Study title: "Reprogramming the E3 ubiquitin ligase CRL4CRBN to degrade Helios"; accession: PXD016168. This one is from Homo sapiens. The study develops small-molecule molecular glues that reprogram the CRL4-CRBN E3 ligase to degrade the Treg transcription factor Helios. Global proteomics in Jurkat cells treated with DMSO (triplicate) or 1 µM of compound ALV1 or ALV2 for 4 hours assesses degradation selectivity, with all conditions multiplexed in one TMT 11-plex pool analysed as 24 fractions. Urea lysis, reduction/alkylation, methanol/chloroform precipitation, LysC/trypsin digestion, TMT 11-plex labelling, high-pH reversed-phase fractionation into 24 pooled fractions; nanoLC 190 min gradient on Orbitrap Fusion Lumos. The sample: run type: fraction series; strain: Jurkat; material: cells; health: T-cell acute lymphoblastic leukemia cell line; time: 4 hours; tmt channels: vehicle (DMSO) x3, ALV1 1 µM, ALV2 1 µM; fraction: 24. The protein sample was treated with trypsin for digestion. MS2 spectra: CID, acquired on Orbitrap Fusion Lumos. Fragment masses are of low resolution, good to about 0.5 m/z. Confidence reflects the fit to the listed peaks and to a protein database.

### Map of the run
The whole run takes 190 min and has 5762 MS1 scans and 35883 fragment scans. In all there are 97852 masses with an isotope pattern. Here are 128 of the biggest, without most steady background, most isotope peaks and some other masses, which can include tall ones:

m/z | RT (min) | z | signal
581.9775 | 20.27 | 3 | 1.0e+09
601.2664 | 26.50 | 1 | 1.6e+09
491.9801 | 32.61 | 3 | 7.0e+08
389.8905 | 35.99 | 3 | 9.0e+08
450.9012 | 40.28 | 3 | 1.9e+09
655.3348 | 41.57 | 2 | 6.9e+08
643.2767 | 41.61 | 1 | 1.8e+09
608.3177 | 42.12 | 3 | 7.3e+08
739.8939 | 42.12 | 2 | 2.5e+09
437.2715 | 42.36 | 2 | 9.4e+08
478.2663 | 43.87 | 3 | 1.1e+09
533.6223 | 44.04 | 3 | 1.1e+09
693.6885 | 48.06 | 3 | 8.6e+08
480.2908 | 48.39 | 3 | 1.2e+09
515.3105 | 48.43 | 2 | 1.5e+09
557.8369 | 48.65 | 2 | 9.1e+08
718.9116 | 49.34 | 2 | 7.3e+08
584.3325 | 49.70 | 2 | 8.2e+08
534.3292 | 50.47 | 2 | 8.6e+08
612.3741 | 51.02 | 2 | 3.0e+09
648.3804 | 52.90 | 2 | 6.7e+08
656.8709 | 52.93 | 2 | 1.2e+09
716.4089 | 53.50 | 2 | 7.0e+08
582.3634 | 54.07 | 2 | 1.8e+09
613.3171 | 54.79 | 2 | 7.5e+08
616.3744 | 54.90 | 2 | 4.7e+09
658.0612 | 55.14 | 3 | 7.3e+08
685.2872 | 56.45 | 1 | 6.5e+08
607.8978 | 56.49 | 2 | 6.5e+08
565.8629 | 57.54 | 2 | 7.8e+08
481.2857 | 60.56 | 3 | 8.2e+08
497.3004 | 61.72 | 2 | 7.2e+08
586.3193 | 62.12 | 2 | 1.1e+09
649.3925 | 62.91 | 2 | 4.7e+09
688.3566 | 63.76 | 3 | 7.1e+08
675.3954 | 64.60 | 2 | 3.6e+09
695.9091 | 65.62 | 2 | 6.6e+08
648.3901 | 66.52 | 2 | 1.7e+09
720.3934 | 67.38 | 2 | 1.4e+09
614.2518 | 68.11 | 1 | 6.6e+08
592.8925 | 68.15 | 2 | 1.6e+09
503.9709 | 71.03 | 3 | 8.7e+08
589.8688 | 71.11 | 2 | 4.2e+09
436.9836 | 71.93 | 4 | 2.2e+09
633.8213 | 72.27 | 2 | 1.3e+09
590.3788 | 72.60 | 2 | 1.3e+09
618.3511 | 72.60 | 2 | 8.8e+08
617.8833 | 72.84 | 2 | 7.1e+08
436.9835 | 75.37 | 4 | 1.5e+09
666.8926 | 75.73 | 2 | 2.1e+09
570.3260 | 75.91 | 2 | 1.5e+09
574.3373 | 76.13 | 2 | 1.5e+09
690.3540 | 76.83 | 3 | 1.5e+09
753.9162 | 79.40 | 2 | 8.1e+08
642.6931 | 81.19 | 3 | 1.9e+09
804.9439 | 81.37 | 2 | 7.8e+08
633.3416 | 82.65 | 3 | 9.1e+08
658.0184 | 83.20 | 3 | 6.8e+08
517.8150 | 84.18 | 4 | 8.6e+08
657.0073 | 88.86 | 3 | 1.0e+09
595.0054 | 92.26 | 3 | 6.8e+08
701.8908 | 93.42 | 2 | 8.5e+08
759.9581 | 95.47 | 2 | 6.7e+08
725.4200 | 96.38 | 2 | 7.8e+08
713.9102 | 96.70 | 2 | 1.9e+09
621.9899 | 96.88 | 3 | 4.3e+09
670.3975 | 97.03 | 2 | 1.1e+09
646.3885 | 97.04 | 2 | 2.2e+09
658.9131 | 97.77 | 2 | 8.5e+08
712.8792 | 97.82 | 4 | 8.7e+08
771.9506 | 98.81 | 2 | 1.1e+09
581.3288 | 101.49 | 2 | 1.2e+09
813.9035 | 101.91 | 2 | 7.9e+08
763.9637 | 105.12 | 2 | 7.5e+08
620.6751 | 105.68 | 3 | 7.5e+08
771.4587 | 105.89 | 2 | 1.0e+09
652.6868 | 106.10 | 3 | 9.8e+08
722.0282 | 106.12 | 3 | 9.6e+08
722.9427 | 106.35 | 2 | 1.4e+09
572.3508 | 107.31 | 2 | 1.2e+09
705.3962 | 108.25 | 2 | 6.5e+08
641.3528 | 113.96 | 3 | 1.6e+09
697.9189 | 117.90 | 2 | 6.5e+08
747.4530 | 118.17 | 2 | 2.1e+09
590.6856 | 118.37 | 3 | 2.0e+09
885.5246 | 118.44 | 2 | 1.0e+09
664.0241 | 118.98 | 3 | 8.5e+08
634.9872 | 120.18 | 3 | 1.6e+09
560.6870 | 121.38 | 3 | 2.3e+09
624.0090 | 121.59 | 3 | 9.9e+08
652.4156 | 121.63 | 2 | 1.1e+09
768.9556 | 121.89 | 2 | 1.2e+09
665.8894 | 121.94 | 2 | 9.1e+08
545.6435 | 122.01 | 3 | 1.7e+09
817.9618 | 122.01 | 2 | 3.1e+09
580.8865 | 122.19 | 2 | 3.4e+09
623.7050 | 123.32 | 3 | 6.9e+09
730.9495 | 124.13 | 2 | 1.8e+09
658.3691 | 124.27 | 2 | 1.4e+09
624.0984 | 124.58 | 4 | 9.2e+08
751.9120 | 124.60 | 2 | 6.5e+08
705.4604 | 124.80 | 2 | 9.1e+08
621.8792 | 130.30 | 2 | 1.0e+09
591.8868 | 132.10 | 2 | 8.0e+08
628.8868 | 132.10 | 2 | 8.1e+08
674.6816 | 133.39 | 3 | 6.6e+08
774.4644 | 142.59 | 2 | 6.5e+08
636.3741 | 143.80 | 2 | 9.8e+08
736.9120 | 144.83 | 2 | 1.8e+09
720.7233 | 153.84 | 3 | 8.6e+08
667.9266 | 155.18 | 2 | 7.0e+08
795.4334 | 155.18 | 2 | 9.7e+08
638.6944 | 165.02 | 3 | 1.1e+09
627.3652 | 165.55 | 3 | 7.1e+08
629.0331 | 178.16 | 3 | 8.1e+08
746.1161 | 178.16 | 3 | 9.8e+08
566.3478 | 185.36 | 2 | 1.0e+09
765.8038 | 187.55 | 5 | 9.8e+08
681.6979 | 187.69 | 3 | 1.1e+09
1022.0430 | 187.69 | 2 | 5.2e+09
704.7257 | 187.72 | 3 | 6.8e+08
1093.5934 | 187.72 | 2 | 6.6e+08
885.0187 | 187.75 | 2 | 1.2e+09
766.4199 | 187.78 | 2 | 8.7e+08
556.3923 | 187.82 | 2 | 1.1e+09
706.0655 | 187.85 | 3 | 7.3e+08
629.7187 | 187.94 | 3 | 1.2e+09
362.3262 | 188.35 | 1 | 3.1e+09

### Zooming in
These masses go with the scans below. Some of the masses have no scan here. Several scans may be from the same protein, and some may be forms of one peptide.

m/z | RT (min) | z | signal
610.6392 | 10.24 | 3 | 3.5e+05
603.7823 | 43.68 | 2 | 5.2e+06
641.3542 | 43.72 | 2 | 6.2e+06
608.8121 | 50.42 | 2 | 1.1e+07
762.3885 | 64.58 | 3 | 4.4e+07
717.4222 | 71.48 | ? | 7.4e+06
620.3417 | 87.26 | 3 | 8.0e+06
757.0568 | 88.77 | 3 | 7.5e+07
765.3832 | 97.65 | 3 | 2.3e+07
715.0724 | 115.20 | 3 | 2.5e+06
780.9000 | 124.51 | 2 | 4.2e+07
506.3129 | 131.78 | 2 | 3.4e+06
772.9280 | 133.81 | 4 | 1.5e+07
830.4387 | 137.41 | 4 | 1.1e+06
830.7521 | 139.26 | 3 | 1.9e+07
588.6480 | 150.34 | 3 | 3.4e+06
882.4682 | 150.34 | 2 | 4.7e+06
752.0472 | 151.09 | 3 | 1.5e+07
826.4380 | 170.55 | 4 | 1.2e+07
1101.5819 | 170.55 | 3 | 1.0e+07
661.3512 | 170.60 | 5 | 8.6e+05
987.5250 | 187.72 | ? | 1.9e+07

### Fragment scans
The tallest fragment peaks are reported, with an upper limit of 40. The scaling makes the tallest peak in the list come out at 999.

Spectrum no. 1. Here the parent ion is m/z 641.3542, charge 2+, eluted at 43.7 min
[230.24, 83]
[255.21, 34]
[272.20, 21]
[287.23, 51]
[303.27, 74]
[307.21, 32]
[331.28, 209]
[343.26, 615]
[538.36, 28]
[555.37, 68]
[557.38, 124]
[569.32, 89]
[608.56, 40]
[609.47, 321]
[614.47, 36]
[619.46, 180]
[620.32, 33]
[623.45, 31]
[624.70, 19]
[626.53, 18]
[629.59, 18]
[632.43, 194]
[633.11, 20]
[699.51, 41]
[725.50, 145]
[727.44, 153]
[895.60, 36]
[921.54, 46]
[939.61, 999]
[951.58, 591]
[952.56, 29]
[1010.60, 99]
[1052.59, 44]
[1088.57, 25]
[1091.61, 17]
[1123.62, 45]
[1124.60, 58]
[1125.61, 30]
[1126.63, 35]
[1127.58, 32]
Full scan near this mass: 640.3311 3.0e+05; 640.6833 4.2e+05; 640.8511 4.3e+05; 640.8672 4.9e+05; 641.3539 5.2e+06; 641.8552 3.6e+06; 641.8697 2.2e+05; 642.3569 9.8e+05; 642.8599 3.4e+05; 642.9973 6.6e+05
ID: [+229.1629]-TPEGLPDAPR [0.99]
Source protein: Sortilin-related receptor (SORL1, Q92673)
Explained peaks:
255.21: y2-NH3
272.20: y2
303.27: a1
331.28: b1
343.26: y3
538.36: y5-NH3
555.37: y5
557.38: b3
614.47: b4
632.43: parent-H2O++
699.51: a5
725.50: y7
727.44: b5
921.54: b7-H2O
939.61: b7
951.58: y9
952.56: y9 M+1
1010.60: b8

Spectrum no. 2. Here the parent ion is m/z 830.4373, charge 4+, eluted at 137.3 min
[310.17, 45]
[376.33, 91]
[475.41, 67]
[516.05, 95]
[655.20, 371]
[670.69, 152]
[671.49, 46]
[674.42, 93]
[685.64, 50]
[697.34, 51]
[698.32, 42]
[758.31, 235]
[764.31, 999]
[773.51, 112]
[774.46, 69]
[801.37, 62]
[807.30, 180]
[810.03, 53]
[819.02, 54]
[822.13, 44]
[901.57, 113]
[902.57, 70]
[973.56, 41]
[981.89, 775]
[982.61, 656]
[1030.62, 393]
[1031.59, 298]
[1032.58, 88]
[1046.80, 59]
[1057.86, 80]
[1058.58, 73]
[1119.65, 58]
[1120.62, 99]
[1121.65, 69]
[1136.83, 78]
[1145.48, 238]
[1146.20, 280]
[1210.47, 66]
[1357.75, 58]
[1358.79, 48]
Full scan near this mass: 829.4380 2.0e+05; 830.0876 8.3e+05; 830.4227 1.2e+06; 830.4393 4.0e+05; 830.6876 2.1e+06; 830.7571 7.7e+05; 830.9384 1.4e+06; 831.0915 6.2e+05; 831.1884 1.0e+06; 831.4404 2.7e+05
ID: [+229.1629]-IESDVQEPTEPEDDLDIM[+15.9949]LGNK[+229.1629]K[+229.1629] [0.90]
Source protein: Eukaryotic translation initiation factor 2 subunit 2 (EIF2S2, P20042)
Explained peaks:
376.33: y1
516.05: b7++
674.42: b4
773.51: b5
774.46: b5 M+1
901.57: b6
902.57: b6 M+1
981.89: y13++
1030.62: b7
1031.59: b7 M+1
1145.48: y16++
1357.75: b10
1358.79: b10 M+1

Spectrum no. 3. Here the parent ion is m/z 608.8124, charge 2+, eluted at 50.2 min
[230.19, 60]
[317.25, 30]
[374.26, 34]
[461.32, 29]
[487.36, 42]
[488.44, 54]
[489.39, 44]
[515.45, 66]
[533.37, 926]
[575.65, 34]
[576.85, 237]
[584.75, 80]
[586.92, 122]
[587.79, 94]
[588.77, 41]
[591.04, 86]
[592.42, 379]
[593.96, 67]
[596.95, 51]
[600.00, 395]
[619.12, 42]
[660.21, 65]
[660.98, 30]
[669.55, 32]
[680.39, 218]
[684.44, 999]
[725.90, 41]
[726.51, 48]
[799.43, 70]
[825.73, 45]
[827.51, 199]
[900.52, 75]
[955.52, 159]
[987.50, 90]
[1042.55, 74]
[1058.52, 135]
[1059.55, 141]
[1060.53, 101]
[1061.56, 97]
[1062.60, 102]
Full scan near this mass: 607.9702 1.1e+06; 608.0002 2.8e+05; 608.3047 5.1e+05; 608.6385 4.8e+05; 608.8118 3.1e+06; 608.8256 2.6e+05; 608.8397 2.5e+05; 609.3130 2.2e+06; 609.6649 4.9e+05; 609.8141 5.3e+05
ID: [+229.1629]-STDFFQSR [0.99]
Source protein: Sortilin-related receptor (SORL1, Q92673)
Explained peaks:
317.25: b1
515.45: b3-H2O
533.37: b3
600.00: parent-H2O++
680.39: b4
684.44: y5
799.43: y6
827.51: b5
900.52: y7
955.52: b6
1042.55: b7

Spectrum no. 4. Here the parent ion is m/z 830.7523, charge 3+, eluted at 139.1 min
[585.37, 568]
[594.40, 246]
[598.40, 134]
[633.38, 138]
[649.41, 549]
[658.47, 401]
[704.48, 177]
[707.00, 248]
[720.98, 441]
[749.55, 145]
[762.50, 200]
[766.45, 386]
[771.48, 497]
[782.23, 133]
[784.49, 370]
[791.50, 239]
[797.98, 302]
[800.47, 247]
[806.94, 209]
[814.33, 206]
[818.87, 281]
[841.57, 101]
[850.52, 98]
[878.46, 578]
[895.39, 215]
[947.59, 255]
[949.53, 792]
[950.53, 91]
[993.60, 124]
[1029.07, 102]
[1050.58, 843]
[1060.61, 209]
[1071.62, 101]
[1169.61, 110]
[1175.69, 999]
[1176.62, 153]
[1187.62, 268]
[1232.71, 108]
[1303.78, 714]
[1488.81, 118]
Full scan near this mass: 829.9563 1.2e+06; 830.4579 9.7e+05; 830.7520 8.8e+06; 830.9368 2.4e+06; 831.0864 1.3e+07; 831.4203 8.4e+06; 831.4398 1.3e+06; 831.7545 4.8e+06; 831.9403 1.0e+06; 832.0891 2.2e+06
ID: [+229.1629]-GPLTWYLDGAHTASSAQAC[+57.0215]VR [0.99]
Source protein: Folylpolyglutamate synthase, mitochondrial (FPGS, Q05932)
Explained peaks:
594.40: y11++
598.40: b4
633.38: y5
649.41: y13-H2O++
658.47: y13++
704.48: y6
707.00: y14-H2O++
720.98: b11++
762.50: b12-H2O++
766.45: b5-H2O
771.48: b12++
784.49: b5
791.50: y7
797.98: b13-H2O++
806.94: b13++
841.57: b14-H2O++
850.52: b14++
878.46: y8
947.59: b6
949.53: y9
950.53: y9 M+1
993.60: b17++
1029.07: b18++
1050.58: y10
1060.61: b7
1169.61: y11-H2O
1175.69: b8
1176.62: b8 M+1
1187.62: y11
1232.71: b9
1303.78: b10

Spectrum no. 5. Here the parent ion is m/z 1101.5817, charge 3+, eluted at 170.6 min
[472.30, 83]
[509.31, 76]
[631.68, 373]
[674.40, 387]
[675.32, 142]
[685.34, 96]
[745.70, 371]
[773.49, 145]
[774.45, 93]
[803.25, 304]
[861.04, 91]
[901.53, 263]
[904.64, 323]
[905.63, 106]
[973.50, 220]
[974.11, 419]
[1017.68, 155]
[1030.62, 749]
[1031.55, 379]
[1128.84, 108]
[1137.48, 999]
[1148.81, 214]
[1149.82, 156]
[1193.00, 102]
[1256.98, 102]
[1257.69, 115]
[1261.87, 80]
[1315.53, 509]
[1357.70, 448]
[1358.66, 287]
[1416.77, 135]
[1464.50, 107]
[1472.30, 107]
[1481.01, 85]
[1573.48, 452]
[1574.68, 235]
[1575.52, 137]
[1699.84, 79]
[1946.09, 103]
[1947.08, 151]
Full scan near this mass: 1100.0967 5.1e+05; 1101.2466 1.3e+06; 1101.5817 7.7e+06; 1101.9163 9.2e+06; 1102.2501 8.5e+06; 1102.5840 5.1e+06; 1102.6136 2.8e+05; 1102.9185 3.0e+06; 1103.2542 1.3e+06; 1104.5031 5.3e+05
Compared with scan 2, the neutral mass is about 16.00 Da lighter. The peaks in common include scan 2's b4, b5, b6, b7 and b10. Shifted by that mass, divided by the ion's charge: scan 2's y13++ to 973.50, y16++ to 1137.48.
ID: [+229.1629]-IESDVQEPTEPEDDLDIMLGNK[+229.1629]K[+229.1629] [0.99]
Source protein: Eukaryotic translation initiation factor 2 subunit 2 (EIF2S2, P20042)
Explained peaks:
472.30: b2
509.31: y5++
631.68: y7++
674.40: b4
675.32: b4 M+1
745.70: y9++
773.49: b5
774.45: b5 M+1
803.25: y10++
901.53: b6
904.64: y4
905.63: y4 M+1
973.50: y13++
1017.68: y5
1030.62: b7
1031.55: b7 M+1
1137.48: y16++
1148.81: y6
1149.82: y6 M+1
1261.87: y7
1315.53: y19++
1357.70: b10
1358.66: b10 M+1
1464.50: b22++
1481.01: y22++
1946.09: y13
1947.08: y13 M+1

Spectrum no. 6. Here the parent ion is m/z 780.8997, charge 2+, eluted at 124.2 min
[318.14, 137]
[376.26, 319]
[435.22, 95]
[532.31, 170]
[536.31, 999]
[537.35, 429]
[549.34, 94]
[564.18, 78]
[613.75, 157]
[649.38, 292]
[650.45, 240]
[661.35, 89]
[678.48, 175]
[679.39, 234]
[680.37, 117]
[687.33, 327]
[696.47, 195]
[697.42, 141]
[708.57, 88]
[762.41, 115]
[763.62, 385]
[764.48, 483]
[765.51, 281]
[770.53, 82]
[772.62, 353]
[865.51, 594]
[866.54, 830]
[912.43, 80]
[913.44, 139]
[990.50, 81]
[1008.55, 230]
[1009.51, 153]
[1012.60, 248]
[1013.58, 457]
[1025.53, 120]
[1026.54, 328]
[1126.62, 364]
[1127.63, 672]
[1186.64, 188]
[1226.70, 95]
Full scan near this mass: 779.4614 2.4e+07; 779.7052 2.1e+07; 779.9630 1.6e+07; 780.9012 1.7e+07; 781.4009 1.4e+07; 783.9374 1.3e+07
ID: TSFVNFTDIC[+57.0215]K[+229.1629] [0.99]
Source protein: Eukaryotic translation initiation factor 2 subunit 2 (EIF2S2, P20042)
Explained peaks:
318.14: b3-H2O
376.26: y1
435.22: b4
532.31: b5-NH3
536.31: y2
537.35: y2 M+1
549.34: b5
564.18: y7++
649.38: y3
679.39: b6-NH3
680.37: b6-NH3 M+1
687.33: y9++
696.47: b6
764.48: y4
765.51: y4 M+1
865.51: y5
912.43: b8
1008.55: b9-NH3
1009.51: b9-NH3 M+1
1012.60: y6
1025.53: b9
1126.62: y7

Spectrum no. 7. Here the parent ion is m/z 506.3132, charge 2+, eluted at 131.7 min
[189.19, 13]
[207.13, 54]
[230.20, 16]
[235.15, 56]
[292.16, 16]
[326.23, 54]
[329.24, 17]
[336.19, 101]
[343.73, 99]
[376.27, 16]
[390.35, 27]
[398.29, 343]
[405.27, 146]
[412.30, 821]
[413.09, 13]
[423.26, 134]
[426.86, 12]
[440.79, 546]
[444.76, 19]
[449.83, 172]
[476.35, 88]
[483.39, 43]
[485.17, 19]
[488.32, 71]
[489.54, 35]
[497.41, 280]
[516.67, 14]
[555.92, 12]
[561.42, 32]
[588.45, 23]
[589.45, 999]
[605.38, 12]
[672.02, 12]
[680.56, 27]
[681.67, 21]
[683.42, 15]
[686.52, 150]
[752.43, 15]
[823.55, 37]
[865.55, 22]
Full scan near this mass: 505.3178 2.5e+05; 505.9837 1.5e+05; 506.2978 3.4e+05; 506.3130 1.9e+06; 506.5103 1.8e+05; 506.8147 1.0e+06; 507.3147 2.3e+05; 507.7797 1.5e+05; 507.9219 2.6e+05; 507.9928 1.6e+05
ID: [+229.1629]-VFIPHGL [0.99]
Source protein: Hypoxanthine-guanine phosphoribosyltransferase (HPRT1, P00492)
Explained peaks:
189.19: y2
326.23: y3
405.27: y4-H2O
412.30: b5++
423.26: y4
440.79: b6++
476.35: b2
497.41: parent-H2O++
561.42: a3
589.45: b3
686.52: b4
823.55: b5

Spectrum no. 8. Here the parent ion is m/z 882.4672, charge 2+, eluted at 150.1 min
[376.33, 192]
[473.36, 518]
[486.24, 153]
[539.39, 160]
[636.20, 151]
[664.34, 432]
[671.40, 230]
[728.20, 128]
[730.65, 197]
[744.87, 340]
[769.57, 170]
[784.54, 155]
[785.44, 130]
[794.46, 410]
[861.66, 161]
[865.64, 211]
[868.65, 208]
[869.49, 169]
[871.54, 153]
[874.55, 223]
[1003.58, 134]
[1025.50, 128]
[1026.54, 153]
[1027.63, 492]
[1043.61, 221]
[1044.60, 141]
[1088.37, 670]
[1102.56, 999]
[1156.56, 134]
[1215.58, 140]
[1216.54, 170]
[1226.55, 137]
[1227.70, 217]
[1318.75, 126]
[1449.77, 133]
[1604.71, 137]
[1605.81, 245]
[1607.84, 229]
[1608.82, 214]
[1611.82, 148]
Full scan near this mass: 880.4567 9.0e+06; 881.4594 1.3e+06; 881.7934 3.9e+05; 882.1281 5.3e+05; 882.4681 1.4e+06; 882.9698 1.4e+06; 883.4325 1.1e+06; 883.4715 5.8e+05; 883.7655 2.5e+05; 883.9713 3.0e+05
ID: [+229.1629]-SMSTFIEEAYK[+229.1629] [0.90]
Source protein: Centromere protein Q (CENPQ, Q7L2Z9)
Explained peaks:
376.33: y1
539.39: y2
636.20: b4
868.65: y5
1025.50: b7

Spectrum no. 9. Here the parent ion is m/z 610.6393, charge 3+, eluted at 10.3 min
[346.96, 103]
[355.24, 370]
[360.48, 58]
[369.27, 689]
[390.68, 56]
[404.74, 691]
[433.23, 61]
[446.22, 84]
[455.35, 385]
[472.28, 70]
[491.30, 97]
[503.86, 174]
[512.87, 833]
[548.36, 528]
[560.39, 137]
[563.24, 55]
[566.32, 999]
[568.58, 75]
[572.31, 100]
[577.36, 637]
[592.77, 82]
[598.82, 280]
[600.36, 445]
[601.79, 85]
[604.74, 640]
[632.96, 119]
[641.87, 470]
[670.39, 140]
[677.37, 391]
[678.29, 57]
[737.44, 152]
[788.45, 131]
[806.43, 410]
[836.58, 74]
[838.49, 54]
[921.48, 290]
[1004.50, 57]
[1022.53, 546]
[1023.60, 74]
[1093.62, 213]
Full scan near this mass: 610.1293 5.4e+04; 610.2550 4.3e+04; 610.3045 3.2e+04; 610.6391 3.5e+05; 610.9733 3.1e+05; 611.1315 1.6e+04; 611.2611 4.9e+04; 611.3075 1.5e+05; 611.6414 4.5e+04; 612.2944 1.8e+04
ID: [+229.1629]-GANQHATDEEGK[+229.1629]D [0.99]
Source protein: Arf-GAP with coiled-coil, ANK repeat and PH domain-containing protein 2 (ACAP2, Q15057)
Explained peaks:
369.27: b5++
404.74: b6++
446.22: b7-H2O++
455.35: b7++
472.28: b3
491.30: y2
503.86: b8-H2O++
512.87: b8++
548.36: y3
566.32: b12+++
572.31: a4
577.36: b9++
600.36: b4
604.74: parent-H2O+++
632.96: b10-H2O++
641.87: b10++
670.39: b11++
677.37: y4
678.29: y4 M+1
737.44: b5
788.45: y5-H2O
806.43: y5
921.48: y6
1004.50: y7-H2O
1022.53: y7
1023.60: y7 M+1
1093.62: y8

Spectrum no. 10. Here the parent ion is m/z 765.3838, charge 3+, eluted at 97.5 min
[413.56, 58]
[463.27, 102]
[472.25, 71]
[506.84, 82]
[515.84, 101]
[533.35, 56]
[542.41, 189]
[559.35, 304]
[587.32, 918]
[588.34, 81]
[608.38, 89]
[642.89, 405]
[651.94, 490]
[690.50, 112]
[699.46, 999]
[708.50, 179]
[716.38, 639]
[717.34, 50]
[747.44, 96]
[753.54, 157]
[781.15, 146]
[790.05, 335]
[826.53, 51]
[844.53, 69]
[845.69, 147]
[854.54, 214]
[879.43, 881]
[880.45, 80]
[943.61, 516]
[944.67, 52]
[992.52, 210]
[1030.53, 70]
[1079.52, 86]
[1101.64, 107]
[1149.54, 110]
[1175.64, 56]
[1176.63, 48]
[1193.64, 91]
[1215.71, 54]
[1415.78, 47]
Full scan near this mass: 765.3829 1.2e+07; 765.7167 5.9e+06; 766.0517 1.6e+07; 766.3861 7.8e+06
ID: [+229.1629]-ESLPSTVSANSLYEPEGER [0.99]
Source protein: Arf-GAP with coiled-coil, ANK repeat and PH domain-containing protein 2 (ACAP2, Q15057)
Explained peaks:
472.25: y4-H2O
515.84: b8++
542.41: b9-H2O++
559.35: b3
587.32: y5
588.34: y5 M+1
608.38: b10++
642.89: b11-H2O++
651.94: b11++
699.46: b12-H2O++
708.50: b12++
716.38: y6
717.34: y6 M+1
781.15: b13-H2O++
790.05: b13++
826.53: b6-H2O
844.53: b6
845.69: b14-H2O++
854.54: b14++
879.43: y7
880.45: y7 M+1
943.61: b7
944.67: b7 M+1
992.52: y8
1030.53: b8
1079.52: y9
1101.64: b9
1175.64: y10-H2O
1176.63: y10-H2O M+1
1193.64: y10
1215.71: b10
1415.78: b12

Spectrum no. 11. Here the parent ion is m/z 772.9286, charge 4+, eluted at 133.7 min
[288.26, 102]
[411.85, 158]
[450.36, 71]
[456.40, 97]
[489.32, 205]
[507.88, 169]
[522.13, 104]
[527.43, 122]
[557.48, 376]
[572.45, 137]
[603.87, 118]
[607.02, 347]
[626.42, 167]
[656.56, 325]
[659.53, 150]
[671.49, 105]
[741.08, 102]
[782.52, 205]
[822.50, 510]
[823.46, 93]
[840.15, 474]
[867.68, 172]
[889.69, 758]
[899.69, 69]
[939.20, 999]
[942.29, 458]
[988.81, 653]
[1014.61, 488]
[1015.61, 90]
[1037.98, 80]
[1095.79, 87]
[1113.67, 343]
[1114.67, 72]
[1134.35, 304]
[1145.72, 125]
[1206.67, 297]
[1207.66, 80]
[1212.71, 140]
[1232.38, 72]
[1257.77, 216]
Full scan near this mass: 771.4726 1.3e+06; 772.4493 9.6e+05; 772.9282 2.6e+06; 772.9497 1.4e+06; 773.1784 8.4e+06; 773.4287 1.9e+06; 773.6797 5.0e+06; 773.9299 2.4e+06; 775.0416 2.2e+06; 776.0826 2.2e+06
ID: [+229.1629]-LLAENEDVVVVDK[+229.1629]PSSIPVHPC[+57.0215]GR [0.99]
Source protein: Pseudouridylate synthase RPUSD2 (RPUSD2, Q8IZ73)
Explained peaks:
411.85: y7++
450.36: b6++
456.40: b2
489.32: y4
507.88: b7++
522.13: y12+++
527.43: b3
557.48: b8++
603.87: y11++
607.02: b9++
626.42: y5
656.56: b4
659.53: y16+++
782.52: y12++
822.50: y7
823.46: y7 M+1
840.15: y13++
867.68: b20+++
889.69: y14++
899.69: b6
939.20: y15++
942.29: b13++
988.81: y16++
1014.61: b7
1015.61: b7 M+1
1037.98: y17++
1095.79: y18++
1113.67: b8
1114.67: b8 M+1
1134.35: b17++
1206.67: y11
1207.66: y11 M+1
1212.71: b9
1232.38: b19++

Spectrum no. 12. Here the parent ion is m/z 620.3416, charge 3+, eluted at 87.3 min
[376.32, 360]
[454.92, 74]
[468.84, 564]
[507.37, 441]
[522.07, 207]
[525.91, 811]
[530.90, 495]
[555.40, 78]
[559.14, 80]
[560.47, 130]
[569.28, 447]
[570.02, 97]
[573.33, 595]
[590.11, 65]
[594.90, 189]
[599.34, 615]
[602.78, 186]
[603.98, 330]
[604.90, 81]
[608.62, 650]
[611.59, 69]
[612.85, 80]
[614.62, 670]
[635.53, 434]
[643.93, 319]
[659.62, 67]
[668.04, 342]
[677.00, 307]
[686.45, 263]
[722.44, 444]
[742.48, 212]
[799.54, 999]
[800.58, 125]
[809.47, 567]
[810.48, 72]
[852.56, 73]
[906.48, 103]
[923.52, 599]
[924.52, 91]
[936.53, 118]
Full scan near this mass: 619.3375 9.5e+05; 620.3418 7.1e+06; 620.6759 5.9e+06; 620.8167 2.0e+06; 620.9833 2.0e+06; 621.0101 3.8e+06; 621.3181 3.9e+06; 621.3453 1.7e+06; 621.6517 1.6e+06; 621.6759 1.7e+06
ID: [+229.1629]-DLDILHNSSQMK[+229.1629] [0.99]
Source protein: Centromere protein Q (CENPQ, Q7L2Z9)
Explained peaks:
376.32: y1
468.84: b6++
507.37: y2
525.91: b7++
530.90: y7++
555.40: b3-H2O
560.47: b8-H2O++
569.28: b8++
573.33: b3
612.85: b9++
614.62: parent-H2O+++
635.53: y3
643.93: y9++
677.00: b10++
686.45: b4
722.44: y4
742.48: b11++
799.54: b5
800.58: b5 M+1
809.47: y5
810.48: y5 M+1
906.48: y6-NH3
923.52: y6
924.52: y6 M+1
936.53: b6

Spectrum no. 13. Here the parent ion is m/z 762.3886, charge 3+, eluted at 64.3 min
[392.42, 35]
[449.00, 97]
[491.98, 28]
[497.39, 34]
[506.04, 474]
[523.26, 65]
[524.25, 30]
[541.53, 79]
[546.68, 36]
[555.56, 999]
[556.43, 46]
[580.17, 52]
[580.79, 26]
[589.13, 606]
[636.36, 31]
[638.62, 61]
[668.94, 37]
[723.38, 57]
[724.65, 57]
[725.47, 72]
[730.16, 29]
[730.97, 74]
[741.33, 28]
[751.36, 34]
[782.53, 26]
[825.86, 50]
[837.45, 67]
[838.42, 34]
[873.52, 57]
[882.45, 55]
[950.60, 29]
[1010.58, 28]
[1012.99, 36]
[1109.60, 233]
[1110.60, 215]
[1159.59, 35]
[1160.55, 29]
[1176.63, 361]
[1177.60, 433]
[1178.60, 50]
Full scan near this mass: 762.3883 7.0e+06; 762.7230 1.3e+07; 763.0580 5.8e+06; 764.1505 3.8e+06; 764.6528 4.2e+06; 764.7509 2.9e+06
ID: [+229.1629]-HQSSNLNVPELNSINM[+15.9949]SR [0.99]
Source protein: Ran-binding protein 9 (RANBP9, Q96S59)
Explained peaks:
449.00: b6++
506.04: b7++
523.26: y4
524.25: y4 M+1
555.56: b8++
589.13: y10++
636.36: y5
723.38: y6
837.45: y7
838.42: y7 M+1
950.60: y8
1010.58: b7
1109.60: b8
1159.59: y10-NH3
1160.55: y10-NH3 M+1
1176.63: y10

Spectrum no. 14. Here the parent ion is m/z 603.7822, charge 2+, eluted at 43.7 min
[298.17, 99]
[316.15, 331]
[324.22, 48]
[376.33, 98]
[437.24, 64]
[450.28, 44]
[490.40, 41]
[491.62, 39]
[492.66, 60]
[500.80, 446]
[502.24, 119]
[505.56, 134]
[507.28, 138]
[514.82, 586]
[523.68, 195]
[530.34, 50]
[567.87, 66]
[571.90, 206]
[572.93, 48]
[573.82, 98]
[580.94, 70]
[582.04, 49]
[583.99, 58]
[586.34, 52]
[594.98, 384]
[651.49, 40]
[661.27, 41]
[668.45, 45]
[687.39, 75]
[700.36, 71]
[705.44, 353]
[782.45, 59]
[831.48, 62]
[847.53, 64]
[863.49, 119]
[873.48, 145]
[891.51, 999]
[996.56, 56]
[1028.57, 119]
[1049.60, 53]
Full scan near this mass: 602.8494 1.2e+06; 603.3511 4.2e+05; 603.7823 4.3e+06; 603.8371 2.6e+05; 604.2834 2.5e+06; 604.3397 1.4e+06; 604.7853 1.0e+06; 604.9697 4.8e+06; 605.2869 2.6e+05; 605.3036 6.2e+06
ID: [+229.1629]-YNPTWHC[+57.0215] [0.95]
Source protein: Dynein light chain 2, cytoplasmic (DYNLL2, Q96FJ2) (or a close relative)
Explained peaks:
298.17: y2-H2O
316.15: y2
490.40: b2-NH3
502.24: y3
507.28: b2
514.82: b6++
586.34: b3-H2O
594.98: parent-H2O++
687.39: b4-H2O
700.36: y5
705.44: b4
863.49: a5
873.48: b5-H2O
891.51: b5
1028.57: b6

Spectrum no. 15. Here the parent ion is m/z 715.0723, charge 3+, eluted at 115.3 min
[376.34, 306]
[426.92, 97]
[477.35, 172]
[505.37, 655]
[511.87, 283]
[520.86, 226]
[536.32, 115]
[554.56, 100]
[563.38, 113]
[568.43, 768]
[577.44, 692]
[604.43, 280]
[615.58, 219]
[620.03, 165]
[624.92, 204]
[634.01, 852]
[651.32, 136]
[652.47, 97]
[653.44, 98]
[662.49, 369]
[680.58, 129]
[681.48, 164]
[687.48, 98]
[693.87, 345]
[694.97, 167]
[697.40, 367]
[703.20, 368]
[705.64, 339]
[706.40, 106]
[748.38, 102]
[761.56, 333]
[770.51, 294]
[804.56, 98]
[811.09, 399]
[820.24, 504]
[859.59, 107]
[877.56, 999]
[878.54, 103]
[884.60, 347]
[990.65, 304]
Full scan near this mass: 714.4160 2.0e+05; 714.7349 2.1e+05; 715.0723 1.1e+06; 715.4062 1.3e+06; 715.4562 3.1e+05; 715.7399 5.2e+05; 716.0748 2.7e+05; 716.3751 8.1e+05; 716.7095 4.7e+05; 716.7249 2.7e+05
ID: [+229.1629]-SLGIDHTSLLGDTVEK[+229.1629] [0.99]
Source protein: Folylpolyglutamate synthase, mitochondrial (FPGS, Q05932)
Explained peaks:
376.34: y1
426.92: b6++
477.35: b7++ or y11+++
505.37: y2
511.87: b8-H2O++
520.86: b8++
577.44: b9++
604.43: y3
624.92: b10-H2O++
634.01: b10++
653.44: b11-H2O++
662.49: b11++
687.48: y4-H2O or a5
705.64: y4
770.51: b13++
820.24: b14++
859.59: y6-H2O
877.56: y6
878.54: y6 M+1
884.60: b15++
990.65: y7

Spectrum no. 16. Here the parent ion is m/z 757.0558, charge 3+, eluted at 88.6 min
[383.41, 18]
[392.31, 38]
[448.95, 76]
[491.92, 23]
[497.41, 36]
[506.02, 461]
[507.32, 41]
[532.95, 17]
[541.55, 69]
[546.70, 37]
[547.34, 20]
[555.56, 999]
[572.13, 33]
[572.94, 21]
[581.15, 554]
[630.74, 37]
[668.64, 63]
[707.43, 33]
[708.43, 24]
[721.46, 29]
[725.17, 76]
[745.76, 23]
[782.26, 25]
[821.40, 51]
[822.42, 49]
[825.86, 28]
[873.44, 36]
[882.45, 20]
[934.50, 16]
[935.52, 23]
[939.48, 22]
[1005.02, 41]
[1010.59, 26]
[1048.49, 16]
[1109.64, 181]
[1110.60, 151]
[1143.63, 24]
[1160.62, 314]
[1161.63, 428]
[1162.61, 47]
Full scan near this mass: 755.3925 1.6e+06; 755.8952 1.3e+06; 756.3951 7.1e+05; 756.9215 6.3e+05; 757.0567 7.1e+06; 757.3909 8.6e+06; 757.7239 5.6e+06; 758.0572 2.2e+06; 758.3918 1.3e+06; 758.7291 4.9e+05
Relative to scan 13, the neutral mass is about 16.00 Da lighter. Shared peaks include that scan's b6++, b7, b7++, b8 and b8++. Shifted by that mass: that scan's y4 to 507.32, y6 to 707.43, y7 to 821.40, y8 to 934.50, y10 to 1160.62.
ID: [+229.1629]-HQSSNLNVPELNSINMSR [0.99]
Source protein: Ran-binding protein 9 (RANBP9, Q96S59)
Explained peaks:
392.31: b5++
448.95: b6++
506.02: b7++
507.32: y4
555.56: b8++
581.15: y10++
668.64: b10++
707.43: y6
725.17: b11++
821.40: y7
934.50: y8
1010.59: b7
1109.64: b8
1110.60: b8 M+1
1143.63: y10-NH3
1160.62: y10

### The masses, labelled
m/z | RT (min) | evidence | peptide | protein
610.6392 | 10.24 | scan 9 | [+229.1629]-GANQHATDEEGK[+229.1629]D | ACAP2
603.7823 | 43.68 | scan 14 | [+229.1629]-YNPTWHC[+57.0215] | DYNLL2 (or a close relative)
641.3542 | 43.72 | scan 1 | [+229.1629]-TPEGLPDAPR | SORL1
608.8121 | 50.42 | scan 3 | [+229.1629]-STDFFQSR | SORL1
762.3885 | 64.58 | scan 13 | [+229.1629]-HQSSNLNVPELNSINM[+15.9949]SR | RANBP9
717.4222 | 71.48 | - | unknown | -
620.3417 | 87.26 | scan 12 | [+229.1629]-DLDILHNSSQMK[+229.1629] | CENPQ
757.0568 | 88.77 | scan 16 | [+229.1629]-HQSSNLNVPELNSINMSR | RANBP9
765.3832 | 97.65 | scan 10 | [+229.1629]-ESLPSTVSANSLYEPEGER | ACAP2
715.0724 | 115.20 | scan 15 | [+229.1629]-SLGIDHTSLLGDTVEK[+229.1629] | FPGS
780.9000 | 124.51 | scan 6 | TSFVNFTDIC[+57.0215]K[+229.1629] | EIF2S2
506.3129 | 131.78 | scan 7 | [+229.1629]-VFIPHGL | HPRT1
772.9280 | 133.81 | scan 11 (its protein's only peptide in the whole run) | [+229.1629]-LLAENEDVVVVDK[+229.1629]PSSIPVHPC[+57.0215]GR | RPUSD2 (rests on one peptide)
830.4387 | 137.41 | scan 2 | [+229.1629]-IESDVQEPTEPEDDLDIM[+15.9949]LGNK[+229.1629]K[+229.1629] | EIF2S2
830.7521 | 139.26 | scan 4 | [+229.1629]-GPLTWYLDGAHTASSAQAC[+57.0215]VR | FPGS
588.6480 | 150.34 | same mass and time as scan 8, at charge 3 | [+229.1629]-SMSTFIEEAYK[+229.1629] | CENPQ
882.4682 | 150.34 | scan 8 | [+229.1629]-SMSTFIEEAYK[+229.1629] | CENPQ
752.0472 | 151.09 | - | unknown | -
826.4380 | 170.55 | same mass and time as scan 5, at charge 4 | [+229.1629]-IESDVQEPTEPEDDLDIMLGNK[+229.1629]K[+229.1629] | EIF2S2
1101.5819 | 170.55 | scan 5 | [+229.1629]-IESDVQEPTEPEDDLDIMLGNK[+229.1629]K[+229.1629] | EIF2S2
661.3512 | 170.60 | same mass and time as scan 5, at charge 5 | [+229.1629]-IESDVQEPTEPEDDLDIMLGNK[+229.1629]K[+229.1629] | EIF2S2
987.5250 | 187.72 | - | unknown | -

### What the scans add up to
- Scans 1 and 3: 2 peptides of Sortilin-related receptor (SORL1, Q92673). These scans cover residues 280-287 and 1646-1655 of its 2214 residues.
- Scans 2, 5 and 6: 2 peptides of Eukaryotic translation initiation factor 2 subunit 2 (EIF2S2, P20042). These scans cover residues 103-125 and 217-227 of its 333 residues.
- Scans 4 and 15: 2 peptides of Folylpolyglutamate synthase, mitochondrial (FPGS, Q05932). These scans cover residues 223-238 and 370-390 of its 587 residues.
- Scans 8 and 12: 2 peptides of Centromere protein Q (CENPQ, Q7L2Z9). These scans cover residues 241-263 of its 268 residues.
- Scans 9 and 10: 2 peptides of Arf-GAP with coiled-coil, ANK repeat and PH domain-containing protein 2 (ACAP2, Q15057). These scans cover residues 574-592 and 697-709 of its 778 residues.